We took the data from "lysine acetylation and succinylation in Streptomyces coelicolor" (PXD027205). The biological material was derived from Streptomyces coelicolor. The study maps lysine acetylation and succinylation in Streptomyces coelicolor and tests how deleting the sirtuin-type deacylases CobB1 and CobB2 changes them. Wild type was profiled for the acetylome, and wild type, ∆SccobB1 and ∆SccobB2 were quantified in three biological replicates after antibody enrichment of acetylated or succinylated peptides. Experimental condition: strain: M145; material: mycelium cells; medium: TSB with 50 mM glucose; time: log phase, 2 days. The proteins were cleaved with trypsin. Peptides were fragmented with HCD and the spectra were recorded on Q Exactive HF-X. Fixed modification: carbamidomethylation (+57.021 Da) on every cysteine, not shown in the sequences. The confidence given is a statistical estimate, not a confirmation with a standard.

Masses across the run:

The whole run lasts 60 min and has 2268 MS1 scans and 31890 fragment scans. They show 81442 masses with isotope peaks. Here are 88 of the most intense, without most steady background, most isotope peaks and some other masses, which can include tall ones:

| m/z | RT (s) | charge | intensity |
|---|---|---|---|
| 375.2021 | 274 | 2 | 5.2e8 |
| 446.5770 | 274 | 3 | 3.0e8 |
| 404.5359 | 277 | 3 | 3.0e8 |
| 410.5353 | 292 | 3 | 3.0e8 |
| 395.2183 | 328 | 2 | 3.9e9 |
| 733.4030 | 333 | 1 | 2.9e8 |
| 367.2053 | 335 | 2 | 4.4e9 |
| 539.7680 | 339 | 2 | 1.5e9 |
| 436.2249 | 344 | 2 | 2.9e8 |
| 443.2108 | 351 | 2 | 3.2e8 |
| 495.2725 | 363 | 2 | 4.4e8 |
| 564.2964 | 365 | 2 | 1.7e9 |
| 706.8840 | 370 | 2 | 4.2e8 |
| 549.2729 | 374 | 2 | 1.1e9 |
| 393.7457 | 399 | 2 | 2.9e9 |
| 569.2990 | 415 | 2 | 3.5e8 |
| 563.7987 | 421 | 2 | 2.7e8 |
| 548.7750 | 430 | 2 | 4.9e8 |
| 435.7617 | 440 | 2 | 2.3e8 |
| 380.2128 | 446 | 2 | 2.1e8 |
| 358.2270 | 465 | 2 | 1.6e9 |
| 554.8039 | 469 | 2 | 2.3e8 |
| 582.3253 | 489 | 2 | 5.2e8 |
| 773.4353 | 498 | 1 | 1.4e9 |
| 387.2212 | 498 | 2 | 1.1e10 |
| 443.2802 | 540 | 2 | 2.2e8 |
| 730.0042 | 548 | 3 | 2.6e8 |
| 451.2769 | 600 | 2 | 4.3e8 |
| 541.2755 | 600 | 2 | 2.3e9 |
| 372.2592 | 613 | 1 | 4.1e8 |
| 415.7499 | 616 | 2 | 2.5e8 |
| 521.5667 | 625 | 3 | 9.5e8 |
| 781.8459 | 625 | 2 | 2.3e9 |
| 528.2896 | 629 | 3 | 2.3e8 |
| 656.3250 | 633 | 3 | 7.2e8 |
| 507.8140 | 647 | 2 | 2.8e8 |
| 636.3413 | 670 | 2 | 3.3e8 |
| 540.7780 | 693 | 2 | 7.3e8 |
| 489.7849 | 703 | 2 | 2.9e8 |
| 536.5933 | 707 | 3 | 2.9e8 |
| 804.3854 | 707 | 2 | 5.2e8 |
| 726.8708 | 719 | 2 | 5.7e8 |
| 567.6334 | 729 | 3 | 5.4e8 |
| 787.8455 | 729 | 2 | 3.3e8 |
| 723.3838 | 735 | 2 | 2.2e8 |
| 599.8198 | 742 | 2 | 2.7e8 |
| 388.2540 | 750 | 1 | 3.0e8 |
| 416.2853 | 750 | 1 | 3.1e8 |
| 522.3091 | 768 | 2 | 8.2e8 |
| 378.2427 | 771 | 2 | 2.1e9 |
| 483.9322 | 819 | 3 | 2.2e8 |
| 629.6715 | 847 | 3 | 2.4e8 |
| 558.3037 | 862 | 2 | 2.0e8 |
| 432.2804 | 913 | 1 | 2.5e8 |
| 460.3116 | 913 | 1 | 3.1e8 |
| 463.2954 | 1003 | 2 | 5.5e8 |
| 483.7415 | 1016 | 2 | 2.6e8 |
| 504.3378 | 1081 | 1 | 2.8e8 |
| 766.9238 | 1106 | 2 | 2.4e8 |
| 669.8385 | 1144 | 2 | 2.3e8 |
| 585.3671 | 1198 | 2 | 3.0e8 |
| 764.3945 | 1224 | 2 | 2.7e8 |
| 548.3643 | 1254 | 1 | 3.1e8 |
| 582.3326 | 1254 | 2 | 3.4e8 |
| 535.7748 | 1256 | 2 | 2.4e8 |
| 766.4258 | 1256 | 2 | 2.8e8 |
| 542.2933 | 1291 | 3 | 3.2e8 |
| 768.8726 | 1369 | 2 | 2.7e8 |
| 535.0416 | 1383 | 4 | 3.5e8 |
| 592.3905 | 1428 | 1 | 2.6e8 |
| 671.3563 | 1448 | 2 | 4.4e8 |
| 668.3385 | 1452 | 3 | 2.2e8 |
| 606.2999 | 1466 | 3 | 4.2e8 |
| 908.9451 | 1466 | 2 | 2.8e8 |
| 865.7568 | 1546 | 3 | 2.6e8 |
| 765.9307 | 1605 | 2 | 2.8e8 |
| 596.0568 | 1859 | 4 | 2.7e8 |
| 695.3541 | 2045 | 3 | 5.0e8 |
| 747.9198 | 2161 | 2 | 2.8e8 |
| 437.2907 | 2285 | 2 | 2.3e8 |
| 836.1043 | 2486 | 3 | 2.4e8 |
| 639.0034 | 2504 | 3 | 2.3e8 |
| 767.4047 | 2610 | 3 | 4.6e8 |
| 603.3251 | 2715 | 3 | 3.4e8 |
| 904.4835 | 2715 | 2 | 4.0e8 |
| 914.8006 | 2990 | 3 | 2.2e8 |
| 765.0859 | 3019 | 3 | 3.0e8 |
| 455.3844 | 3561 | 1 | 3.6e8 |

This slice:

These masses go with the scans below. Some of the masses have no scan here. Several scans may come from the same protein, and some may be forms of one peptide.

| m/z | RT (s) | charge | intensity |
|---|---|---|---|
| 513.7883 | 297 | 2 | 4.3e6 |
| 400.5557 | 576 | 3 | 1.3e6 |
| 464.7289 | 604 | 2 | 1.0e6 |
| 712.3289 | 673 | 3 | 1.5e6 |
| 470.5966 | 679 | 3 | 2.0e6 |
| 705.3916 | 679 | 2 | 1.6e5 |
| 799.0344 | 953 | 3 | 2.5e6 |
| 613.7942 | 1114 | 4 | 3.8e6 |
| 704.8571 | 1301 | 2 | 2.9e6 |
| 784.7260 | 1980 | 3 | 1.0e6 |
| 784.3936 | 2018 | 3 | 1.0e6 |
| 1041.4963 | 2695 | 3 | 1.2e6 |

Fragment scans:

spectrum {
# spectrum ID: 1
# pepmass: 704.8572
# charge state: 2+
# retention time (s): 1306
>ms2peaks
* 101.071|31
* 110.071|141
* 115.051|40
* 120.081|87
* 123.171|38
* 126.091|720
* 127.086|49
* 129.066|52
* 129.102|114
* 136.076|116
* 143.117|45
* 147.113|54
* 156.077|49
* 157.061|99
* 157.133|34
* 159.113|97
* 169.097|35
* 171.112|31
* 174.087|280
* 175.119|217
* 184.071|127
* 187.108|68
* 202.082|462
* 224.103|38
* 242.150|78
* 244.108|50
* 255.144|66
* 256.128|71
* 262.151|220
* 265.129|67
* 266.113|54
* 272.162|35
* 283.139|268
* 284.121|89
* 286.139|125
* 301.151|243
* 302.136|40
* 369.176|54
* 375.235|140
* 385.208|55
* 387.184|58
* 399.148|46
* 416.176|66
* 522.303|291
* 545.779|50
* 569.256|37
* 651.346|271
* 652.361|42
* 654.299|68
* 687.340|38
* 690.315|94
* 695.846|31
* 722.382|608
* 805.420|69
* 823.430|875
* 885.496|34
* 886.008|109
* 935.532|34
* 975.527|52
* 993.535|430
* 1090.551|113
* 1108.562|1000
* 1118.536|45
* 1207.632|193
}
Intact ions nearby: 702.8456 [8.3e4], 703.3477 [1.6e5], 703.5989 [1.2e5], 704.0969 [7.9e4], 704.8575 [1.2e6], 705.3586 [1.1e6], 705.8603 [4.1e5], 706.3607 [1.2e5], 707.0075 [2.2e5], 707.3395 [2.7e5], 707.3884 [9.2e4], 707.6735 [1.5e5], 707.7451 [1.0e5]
Best hit: NSVDK[+42.0106]TAEFLSR
Confidence: near certain, 99%
Assignments: Imm-F 120.081; Imm-K(ac)-NH3 126.091; Imm-K(ac) 143.117; internal SV-CO 159.113; internal SV-H2O 169.097; a2 174.087; y1 175.119; b2-H2O 184.071; internal SV 187.108; b2 202.082; y2 262.151; internal K[+42.0106]T 272.162; b3-H2O 283.139; b3-NH3 284.121; internal DK[+42.0106] 286.139; b3 301.151; internal SVD 302.136; internal DK[+42.0106]T-H2O 369.176; y3 375.235; internal VDK[+42.0106] 385.208; internal DK[+42.0106]T 387.184; b4-NH3 399.148; b4 416.176; y4 522.303; y9-H2O²⁺ 545.779; b5-NH3 569.256; y5 651.346; precursor-H2O²⁺ 695.846; y6 722.382; y7-H2O 805.420; y7 823.430; y8-H2O 975.527; y8 993.535; y9-H2O 1090.551; y9 1108.562; y10 1207.632

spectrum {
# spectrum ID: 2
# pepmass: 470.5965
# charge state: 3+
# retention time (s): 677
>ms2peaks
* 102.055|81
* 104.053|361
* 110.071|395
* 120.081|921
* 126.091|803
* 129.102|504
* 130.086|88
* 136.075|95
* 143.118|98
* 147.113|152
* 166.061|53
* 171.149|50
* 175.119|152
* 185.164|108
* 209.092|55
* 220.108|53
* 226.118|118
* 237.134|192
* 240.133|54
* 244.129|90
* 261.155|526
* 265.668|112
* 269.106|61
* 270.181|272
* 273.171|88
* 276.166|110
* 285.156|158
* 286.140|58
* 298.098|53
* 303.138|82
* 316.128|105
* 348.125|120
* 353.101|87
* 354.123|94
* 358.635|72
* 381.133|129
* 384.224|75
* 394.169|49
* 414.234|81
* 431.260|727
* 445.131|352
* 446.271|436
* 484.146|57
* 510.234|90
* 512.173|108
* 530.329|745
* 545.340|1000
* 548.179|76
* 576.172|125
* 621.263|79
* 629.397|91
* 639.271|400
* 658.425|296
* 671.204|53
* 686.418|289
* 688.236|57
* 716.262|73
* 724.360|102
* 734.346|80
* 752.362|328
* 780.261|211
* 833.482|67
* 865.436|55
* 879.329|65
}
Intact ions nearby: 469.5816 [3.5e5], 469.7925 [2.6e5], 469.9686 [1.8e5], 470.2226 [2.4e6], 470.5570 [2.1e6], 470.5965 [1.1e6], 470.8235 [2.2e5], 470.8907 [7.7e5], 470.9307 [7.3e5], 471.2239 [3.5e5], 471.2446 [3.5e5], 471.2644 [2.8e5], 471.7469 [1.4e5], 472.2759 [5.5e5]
Best hit: VHSGEELIVK[+42.0106]TR
Confidence: near certain, 99%
Assignments: Imm-E 102.055; Imm-H 110.071; Imm-K(ac)-NH3 126.091; Imm-K(ac) 143.118; y1 175.119; b2 237.134; y4²⁺ 273.171; y2 276.166; y3 446.271; b5 510.234; y4 545.340; b6-H2O 621.263; b6 639.271; y5 658.425; a7 724.360; b7-H2O 734.346; b7 752.362; b8 865.436

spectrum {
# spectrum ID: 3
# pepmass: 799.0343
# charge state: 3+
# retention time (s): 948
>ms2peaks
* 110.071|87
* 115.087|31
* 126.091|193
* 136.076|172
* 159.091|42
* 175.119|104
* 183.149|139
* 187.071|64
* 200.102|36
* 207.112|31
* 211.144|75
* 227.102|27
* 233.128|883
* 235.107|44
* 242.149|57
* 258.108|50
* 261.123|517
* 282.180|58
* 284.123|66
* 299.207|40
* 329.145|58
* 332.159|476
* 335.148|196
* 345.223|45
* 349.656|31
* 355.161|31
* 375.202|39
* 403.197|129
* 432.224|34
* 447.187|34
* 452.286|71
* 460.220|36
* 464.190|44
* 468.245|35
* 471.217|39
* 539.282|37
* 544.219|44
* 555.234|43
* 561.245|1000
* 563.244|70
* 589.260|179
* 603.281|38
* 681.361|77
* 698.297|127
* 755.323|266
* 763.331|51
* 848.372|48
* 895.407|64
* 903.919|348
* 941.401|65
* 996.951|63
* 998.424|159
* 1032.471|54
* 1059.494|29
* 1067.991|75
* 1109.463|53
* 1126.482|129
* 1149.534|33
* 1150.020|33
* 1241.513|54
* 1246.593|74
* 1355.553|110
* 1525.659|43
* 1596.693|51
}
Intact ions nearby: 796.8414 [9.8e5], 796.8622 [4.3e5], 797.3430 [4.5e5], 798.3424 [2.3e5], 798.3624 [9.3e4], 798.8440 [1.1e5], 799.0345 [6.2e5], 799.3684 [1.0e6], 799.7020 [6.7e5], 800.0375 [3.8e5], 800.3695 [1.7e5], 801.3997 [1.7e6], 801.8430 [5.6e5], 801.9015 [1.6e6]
Best hit: PYAAGEPIAK[+42.0106]NDQGWGHPECR
Confidence: near certain, 99%
Assignments: Imm-H 110.071; Imm-K(ac)-NH3 126.091; Imm-Y 136.076; Imm-W 159.091; y1 175.119; internal PI-CO 183.149; internal GE 187.071; internal AAG 200.102; internal YA-CO 207.112; internal PI 211.144; internal EP 227.102; a2 233.128; internal YA 235.107; internal AK[+42.0106] 242.149; internal AGE 258.108; b2 261.123; internal PIA 282.180; internal GEP 284.123; internal AAGE 329.145; b3 332.159; y2 335.148; y5²⁺ 349.656; internal AGEP 355.161; a4 375.202; b4 403.197; a5 432.224; internal PIAK[+42.0106] 452.286; b5 460.220; y3 464.190; internal AK[+42.0106]ND 471.217; y4-NH3 544.219; y9-NH3²⁺ 555.234; y4 561.245; b6 589.260; y5 698.297; y6 755.323; y12²⁺ 763.331; y15-NH3²⁺ 895.407; y15²⁺ 903.919; y7 941.401; y17²⁺ 996.951; y8 998.424; y18²⁺ 1032.471; y19²⁺ 1067.991; y9-NH3 1109.463; y9 1126.482; y10 1241.513; y11 1355.553; y12 1525.659; y13 1596.693

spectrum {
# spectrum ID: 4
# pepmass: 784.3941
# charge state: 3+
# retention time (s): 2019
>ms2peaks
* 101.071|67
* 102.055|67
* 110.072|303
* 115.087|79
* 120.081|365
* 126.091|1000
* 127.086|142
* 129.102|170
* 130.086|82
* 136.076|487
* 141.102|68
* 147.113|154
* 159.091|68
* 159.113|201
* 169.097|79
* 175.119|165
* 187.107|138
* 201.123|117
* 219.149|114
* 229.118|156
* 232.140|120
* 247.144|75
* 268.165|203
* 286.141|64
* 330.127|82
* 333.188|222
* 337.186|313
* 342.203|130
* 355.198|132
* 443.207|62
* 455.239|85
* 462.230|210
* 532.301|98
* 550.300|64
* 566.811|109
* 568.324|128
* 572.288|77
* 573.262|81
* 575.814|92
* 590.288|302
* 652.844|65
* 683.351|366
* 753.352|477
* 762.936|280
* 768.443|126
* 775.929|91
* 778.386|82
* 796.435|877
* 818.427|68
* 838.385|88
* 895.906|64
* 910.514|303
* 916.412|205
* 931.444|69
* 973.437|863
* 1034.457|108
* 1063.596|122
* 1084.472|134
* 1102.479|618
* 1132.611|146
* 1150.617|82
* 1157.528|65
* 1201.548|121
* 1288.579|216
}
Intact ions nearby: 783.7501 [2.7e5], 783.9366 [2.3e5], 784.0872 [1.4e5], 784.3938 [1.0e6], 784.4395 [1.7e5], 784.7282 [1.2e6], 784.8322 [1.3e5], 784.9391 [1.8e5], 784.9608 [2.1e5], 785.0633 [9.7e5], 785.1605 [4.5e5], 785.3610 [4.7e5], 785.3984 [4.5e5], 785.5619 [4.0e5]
Best hit: FVAHLDLPK[+42.0106]SVEGYYQETGR
Confidence: near certain, 99%
Assignments: Imm-Q 101.071; Imm-E 102.055; Imm-H 110.072; Imm-F 120.081; Imm-K(ac)-NH3 126.091; Imm-Y 136.076; internal SV-CO 159.113; internal SV-H2O 169.097; y1 175.119; internal SV 187.107; internal LD-CO 201.123; a2 219.149; internal LD 229.118; y2 232.140; b2 247.144; internal PK[+42.0106] 268.165; internal VEG 286.141; y3 333.188; internal PK[+42.0106]S-H2O 337.186; internal LDL 342.203; internal PK[+42.0106]S 355.198; b4 455.239; y4 462.230; b9²⁺ 532.301; b10-H2O²⁺ 566.811; b5 568.324; y5-NH3 573.262; b10²⁺ 575.814; y5 590.288; b6 683.351; y6 753.352; a7 768.443; b7 796.435; y7 916.412; y8 973.437; b9 1063.596; y9-H2O 1084.472; y9 1102.479; b10-H2O 1132.611; b10 1150.617; y10 1201.548; y11 1288.579

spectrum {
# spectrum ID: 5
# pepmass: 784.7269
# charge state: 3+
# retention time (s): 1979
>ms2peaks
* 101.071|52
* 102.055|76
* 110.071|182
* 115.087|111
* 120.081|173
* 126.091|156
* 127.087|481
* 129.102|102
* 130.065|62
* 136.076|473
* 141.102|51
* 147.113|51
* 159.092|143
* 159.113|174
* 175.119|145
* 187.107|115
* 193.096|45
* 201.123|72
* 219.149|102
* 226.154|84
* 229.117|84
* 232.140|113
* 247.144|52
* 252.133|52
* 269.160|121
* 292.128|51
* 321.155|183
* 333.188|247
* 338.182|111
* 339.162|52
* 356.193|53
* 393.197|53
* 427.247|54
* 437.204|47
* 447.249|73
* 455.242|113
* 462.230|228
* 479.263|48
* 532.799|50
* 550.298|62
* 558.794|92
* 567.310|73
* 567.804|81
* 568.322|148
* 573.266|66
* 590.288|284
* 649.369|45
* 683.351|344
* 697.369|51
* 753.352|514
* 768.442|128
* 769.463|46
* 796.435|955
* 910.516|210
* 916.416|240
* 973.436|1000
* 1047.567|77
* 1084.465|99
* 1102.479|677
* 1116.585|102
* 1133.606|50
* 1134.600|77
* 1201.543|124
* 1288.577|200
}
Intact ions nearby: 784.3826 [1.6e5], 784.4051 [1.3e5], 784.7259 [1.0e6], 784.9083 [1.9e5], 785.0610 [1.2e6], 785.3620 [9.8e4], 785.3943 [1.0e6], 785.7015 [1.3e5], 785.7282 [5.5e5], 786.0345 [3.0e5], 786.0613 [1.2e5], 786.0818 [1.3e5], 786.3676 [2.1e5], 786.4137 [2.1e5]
Against scan 4, this peptide measures about 1.00 Da heavier. Recurring here: scan 4's y4, y5, y6, y7, y8, y9, y10 and y11. Shifted by that mass, divided by the ion's charge: scan 4's b9²⁺ to 532.799.
Best hit: FVAHLDLPK[+43.0058]SVEGYYQETGR
Confidence: very likely, 90%
Assignments: Imm-Q 101.071; Imm-E 102.055; Imm-H 110.071; Imm-F 120.081; Imm-Y 136.076; internal SV-CO 159.113; y1 175.119; internal SV 187.107; internal LD-CO 201.123; a2 219.149; internal LD 229.117; y2 232.140; b2 247.144; internal PK[+43.0058] 269.160; internal YQ 292.128; y3 333.188; internal PK[+43.0058]S-H2O 338.182; internal PK[+43.0058]S 356.193; a4 427.247; b8²⁺ 447.249; b4 455.242; y4 462.230; internal HLDL 479.263; b9²⁺ 532.799; b10-H2O²⁺ 567.310; b10-NH3²⁺ 567.804; b5 568.322; y5-NH3 573.266; y5 590.288; b6 683.351; y6 753.352; a7 768.442; b7 796.435; y7 916.416; y8 973.436; b9-NH3 1047.567; y9-H2O 1084.465; y9 1102.479; b10-H2O 1133.606; b10-NH3 1134.600; y10 1201.543; y11 1288.577

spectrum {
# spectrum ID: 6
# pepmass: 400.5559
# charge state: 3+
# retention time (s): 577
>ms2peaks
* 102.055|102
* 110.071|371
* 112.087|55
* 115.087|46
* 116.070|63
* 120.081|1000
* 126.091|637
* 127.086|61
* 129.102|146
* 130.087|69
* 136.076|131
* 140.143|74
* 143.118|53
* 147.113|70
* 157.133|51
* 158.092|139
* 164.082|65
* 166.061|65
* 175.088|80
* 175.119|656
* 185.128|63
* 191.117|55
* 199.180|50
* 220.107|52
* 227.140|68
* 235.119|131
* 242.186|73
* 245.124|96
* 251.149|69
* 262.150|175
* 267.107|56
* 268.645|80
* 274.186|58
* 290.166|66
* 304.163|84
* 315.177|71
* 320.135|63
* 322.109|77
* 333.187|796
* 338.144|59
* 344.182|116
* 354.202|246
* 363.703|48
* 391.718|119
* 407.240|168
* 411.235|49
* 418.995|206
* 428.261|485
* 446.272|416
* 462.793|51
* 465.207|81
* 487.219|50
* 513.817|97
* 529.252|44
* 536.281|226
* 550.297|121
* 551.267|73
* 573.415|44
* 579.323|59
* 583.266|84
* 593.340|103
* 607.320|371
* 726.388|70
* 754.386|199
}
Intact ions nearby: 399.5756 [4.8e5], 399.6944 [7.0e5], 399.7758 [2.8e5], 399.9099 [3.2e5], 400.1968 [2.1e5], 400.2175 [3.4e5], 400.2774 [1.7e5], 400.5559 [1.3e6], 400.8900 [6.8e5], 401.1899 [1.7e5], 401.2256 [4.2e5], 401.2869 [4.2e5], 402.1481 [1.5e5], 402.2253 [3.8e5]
Best hit: K[+42.0106]VHEAFLASR
Confidence: near certain, 99%
Assignments: Imm-E 102.055; Imm-H 110.071; Imm-R-NH3 112.087; Imm-F 120.081; Imm-K(ac)-NH3 126.091; a1 143.118; internal LA-CO 157.133; y1-NH3 158.092; y1 175.119; internal LA 185.128; a2 242.186; y2-NH3 245.124; y2 262.150; internal HE 267.107; b4²⁺ 268.645; b5²⁺ 304.163; y3-H2O 315.177; internal HEA-H2O 320.135; y3 333.187; internal HEA 338.144; b3 407.240; y4-H2O 428.261; y4 446.272; b4 536.281; a5 579.323; y5 593.340; b5 607.320; a6 726.388; b6 754.386

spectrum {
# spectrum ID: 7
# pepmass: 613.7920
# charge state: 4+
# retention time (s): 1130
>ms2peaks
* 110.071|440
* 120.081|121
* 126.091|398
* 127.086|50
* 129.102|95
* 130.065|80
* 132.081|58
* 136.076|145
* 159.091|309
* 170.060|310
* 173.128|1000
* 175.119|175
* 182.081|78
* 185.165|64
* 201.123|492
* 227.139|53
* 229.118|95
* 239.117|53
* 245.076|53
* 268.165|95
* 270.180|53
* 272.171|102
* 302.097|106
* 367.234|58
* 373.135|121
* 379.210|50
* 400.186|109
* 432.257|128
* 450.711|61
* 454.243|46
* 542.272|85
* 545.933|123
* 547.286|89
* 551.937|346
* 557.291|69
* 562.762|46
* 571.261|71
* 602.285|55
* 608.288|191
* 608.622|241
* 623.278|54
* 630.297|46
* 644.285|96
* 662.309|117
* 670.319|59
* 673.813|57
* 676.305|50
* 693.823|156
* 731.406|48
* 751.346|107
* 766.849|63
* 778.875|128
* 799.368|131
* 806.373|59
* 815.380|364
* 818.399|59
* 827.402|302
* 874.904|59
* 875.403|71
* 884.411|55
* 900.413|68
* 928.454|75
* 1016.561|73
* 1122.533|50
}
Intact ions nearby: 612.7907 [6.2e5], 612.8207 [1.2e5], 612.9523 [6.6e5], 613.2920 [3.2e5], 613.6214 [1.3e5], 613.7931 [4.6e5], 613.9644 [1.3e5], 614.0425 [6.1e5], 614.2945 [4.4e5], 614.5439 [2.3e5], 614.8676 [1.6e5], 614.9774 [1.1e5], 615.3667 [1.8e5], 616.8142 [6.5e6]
Best hit: SLDEGAIHPWSHGHTK[+42.0106]DYFGR
Confidence: near certain, 99%
Assignments: Imm-H 110.071; Imm-F 120.081; Imm-K(ac)-NH3 126.091; Imm-Y 136.076; Imm-W 159.091; a2 173.128; y1 175.119; b2 201.123; internal LD 229.118; internal DE 245.076; internal DEG 302.097; internal DEGA 373.135; y3 379.210; y4 542.272; y10²⁺ 630.297; y11²⁺ 673.813; y19³⁺ 751.346; y12²⁺ 766.849; y13-H2O²⁺ 806.373; y13²⁺ 815.380; y6 827.402; y14-H2O²⁺ 874.904; y14-NH3²⁺ 875.403; y7 928.454; y9 1122.533

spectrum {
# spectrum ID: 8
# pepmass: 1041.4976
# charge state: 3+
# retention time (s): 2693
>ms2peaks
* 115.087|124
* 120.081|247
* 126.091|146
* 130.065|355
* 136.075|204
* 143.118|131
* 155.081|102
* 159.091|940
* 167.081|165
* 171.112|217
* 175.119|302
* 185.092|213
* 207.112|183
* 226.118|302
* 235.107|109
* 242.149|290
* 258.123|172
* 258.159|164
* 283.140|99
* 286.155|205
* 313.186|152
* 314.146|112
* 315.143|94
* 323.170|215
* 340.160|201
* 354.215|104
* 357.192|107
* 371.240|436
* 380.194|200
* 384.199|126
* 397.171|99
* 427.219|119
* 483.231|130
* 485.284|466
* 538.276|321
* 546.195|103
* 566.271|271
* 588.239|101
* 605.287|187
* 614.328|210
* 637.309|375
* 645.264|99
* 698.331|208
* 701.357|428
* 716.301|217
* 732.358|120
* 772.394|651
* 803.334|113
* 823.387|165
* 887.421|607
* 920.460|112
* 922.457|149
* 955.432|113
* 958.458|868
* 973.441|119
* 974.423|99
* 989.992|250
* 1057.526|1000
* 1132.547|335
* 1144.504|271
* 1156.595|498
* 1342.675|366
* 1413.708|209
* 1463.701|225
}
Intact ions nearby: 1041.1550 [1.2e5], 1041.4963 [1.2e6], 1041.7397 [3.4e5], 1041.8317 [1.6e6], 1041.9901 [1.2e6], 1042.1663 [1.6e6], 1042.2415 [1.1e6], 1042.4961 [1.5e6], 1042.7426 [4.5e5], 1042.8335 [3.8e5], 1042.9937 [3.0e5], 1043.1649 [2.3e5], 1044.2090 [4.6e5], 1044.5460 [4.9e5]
Best hit: AVAACDGASK[+42.0106]GNPGPAGWAWVVADASENPVR
Confidence: near certain, 99%
Assignments: Imm-K(ac)-NH3 126.091; a2 143.118; internal PG 155.081; Imm-W 159.091; b2 171.112; y1 175.119; internal GPA 226.118; b3 242.149; internal WA 258.123; internal WV-CO 258.159; internal GPAG 283.140; internal WV 286.155; b4 313.186; internal AGW 315.143; internal PGPA 323.170; y3-NH3 354.215; internal AWV 357.192; y3 371.240; internal PGPAG 380.194; internal PAGWA 483.231; y4 485.284; internal PGPAGW 566.271; b6 588.239; y5 614.328; b7 645.264; y6 701.357; b8 716.301; y7 772.394; b9 803.334; y8 887.421; b10-H2O 955.432; y9 958.458; b10 973.441; y19²⁺ 989.992; y10 1057.526; b12 1144.504; y11 1156.595; y12 1342.675; y13 1413.708

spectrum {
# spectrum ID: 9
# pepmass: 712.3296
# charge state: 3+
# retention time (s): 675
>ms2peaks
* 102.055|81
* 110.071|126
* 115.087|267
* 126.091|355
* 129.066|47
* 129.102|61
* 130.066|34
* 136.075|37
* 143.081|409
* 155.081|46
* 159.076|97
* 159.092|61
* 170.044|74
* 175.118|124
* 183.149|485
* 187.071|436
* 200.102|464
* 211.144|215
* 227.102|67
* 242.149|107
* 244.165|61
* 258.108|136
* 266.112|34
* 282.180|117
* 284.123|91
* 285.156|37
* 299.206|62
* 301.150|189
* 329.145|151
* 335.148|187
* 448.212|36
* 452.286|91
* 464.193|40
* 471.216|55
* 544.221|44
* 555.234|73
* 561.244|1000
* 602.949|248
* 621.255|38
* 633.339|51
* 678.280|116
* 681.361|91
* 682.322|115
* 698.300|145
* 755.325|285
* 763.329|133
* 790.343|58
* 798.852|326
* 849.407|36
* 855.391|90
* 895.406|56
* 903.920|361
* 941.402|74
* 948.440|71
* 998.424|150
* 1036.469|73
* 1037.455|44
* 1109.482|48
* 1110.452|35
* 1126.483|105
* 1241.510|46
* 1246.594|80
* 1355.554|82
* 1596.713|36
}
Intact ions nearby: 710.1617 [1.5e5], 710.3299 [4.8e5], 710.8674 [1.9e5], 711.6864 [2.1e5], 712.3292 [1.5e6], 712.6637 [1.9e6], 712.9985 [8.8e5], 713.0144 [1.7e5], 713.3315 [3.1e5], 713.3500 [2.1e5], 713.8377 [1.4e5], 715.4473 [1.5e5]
Against scan 3, this peptide measures about 260.11 Da lighter. Recurring here: scan 3's y6, y7, y8, y9, y10, y11, y12²⁺ and y15²⁺. Shifted by that mass: that scan's b4 to 143.081 (b2 here), b5 to 200.102 (b3 here), b6 to 329.145 (b4 here).
Best hit: AAGEPIAK[+42.0106]NDQGWGHPECR
Confidence: near certain, 99%
Assignments: Imm-E 102.055; Imm-H 110.071; a2 115.087; Imm-K(ac)-NH3 126.091; internal AG 129.066; b2 143.081; internal GE-CO 159.076; Imm-W 159.092; y1 175.118; internal PI-CO 183.149; internal GE 187.071; b3 200.102; internal PI 211.144; internal EP 227.102; internal AK[+42.0106] 242.149; internal AGE 258.108; internal GEP-H2O 266.112; internal PIA 282.180; internal GEP 284.123; internal K[+42.0106]N 285.156; a4 301.150; b4 329.145; y2 335.148; internal PIAK[+42.0106] 452.286; y3 464.193; internal AK[+42.0106]ND 471.216; y4-NH3 544.221; y9-NH3²⁺ 555.234; y4 561.244; y10²⁺ 621.255; y11²⁺ 678.280; b13-NH3²⁺ 682.322; y5 698.300; y6 755.325; y12²⁺ 763.329; y13-NH3²⁺ 790.343; y13²⁺ 798.852; y14²⁺ 855.391; y15-NH3²⁺ 895.406; y15²⁺ 903.920; y7 941.402; y8 998.424; y9 1126.483; y10 1241.510; y11 1355.554

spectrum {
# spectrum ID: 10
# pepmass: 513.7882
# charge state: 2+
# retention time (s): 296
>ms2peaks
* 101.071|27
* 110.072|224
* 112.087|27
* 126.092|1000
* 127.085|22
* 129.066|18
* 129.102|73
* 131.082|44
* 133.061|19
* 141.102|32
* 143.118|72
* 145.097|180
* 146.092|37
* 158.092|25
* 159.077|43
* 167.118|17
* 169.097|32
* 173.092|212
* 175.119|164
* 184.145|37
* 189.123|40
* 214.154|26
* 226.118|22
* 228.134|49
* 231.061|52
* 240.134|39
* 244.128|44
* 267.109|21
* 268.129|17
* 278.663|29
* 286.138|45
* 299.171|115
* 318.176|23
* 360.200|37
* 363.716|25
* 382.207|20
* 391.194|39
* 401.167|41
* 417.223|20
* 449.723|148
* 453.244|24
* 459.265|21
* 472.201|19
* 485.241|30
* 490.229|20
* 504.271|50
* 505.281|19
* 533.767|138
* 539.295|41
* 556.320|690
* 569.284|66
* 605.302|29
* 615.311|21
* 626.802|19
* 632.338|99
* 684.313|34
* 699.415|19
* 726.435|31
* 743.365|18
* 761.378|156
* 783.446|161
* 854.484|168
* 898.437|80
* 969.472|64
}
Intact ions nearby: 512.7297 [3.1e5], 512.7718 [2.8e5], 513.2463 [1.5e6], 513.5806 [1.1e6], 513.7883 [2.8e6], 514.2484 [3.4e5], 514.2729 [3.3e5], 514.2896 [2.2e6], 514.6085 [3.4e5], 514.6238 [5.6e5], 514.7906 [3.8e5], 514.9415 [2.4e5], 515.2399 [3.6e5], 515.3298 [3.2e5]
Best hit: TAAGK[+42.0106]PVANR
Confidence: near certain, 99%
Assignments: Imm-R-NH3 112.087; Imm-K(ac)-NH3 126.092; Imm-K(ac) 143.118; a2 145.097; y1-NH3 158.092; b2 173.092; y1 175.119; b3-H2O 226.118; b3 244.128; y5²⁺ 278.663; internal AGK[+42.0106] 299.171; y3 360.200; y6²⁺ 363.716; internal PVAN 382.207; b5-H2O 453.244; y4 459.265; precursor-NH3²⁺ 505.281; y5-NH3 539.295; y5 556.320; y7 783.446; y8 854.484

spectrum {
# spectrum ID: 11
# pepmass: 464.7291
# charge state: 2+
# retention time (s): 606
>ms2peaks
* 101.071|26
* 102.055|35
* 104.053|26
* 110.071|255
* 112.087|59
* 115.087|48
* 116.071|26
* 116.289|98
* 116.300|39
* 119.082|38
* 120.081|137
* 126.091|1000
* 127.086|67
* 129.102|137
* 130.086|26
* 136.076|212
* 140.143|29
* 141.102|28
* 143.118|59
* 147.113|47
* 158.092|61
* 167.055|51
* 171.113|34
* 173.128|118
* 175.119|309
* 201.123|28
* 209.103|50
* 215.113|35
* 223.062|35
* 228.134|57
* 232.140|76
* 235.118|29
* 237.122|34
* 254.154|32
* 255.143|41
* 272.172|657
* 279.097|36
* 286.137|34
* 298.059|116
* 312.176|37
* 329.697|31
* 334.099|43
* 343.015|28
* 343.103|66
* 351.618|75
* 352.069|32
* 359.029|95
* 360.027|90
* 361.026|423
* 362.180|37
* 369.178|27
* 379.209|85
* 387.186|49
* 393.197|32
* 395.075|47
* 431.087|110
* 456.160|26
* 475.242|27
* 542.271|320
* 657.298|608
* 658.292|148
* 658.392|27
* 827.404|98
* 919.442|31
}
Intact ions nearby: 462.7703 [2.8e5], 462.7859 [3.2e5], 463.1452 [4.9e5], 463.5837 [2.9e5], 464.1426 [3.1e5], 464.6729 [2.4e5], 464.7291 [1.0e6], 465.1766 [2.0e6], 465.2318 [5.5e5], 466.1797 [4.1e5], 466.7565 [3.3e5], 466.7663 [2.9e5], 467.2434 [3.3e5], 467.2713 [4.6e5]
Against scan 7, this peptide measures about 1523.70 Da lighter. The peaks in common include scan 7's y1, y3, y4 and y6.
Best hit: TK[+42.0106]DYFGR
Confidence: near certain, 99%
Assignments: Imm-R-NH3 112.087; Imm-F 120.081; Imm-K(ac)-NH3 126.091; Imm-Y 136.076; Imm-K(ac) 143.118; y1-NH3 158.092; y1 175.119; y2-NH3 215.113; y2 232.140; y3-NH3 362.180; b3-H2O 369.178; y3 379.209; b3 387.186; y4 542.271; y5 657.298; y6 827.404

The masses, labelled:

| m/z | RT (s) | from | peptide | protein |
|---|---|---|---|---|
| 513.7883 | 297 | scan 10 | TAAGK[+42.0106]PVANR | rnhA |
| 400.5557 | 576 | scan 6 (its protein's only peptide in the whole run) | K[+42.0106]VHEAFLASR | mqnA (rests on one peptide) |
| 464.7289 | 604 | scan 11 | TK[+42.0106]DYFGR | uvrA |
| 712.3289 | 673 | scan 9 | AAGEPIAK[+42.0106]NDQGWGHPECR | rnhA |
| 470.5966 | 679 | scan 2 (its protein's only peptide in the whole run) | VHSGEELIVK[+42.0106]TR | Protease (Q9FBK9) (rests on one peptide) |
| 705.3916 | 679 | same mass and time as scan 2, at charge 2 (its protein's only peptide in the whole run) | VHSGEELIVK[+42.0106]TR | Protease (Q9FBK9) (rests on one peptide) |
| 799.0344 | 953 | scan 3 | PYAAGEPIAK[+42.0106]NDQGWGHPECR | rnhA |
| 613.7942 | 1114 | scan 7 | SLDEGAIHPWSHGHTK[+42.0106]DYFGR | uvrA |
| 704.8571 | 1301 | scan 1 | NSVDK[+42.0106]TAEFLSR | DNA helicase RecQ (Q9XAR9) |
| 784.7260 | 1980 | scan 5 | FVAHLDLPK[+43.0058]SVEGYYQETGR | DNA helicase RecQ (Q9XAR9) |
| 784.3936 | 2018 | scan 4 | FVAHLDLPK[+42.0106]SVEGYYQETGR | DNA helicase RecQ (Q9XAR9) |
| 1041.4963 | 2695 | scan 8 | AVAACDGASK[+42.0106]GNPGPAGWAWVVADASENPVR | rnhA |

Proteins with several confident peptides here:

- Scans 1, 4 and 5: 2 peptides of DNA helicase RecQ (SCO4577, Q9XAR9). These scans cover residues 258-269 and 318-337 of its 676 residues.
- Scans 3, 8, 9 and 10: 4 peptides of Ribonuclease HI (rnhA, Q9X7R6). These scans cover residues 5-35, 94-103 and 206-226 of its 231 residues.
- Scans 7 and 11: 2 peptides of UvrABC system protein A (uvrA, Q9Z507). These scans cover residues 305-325 of its 1014 residues.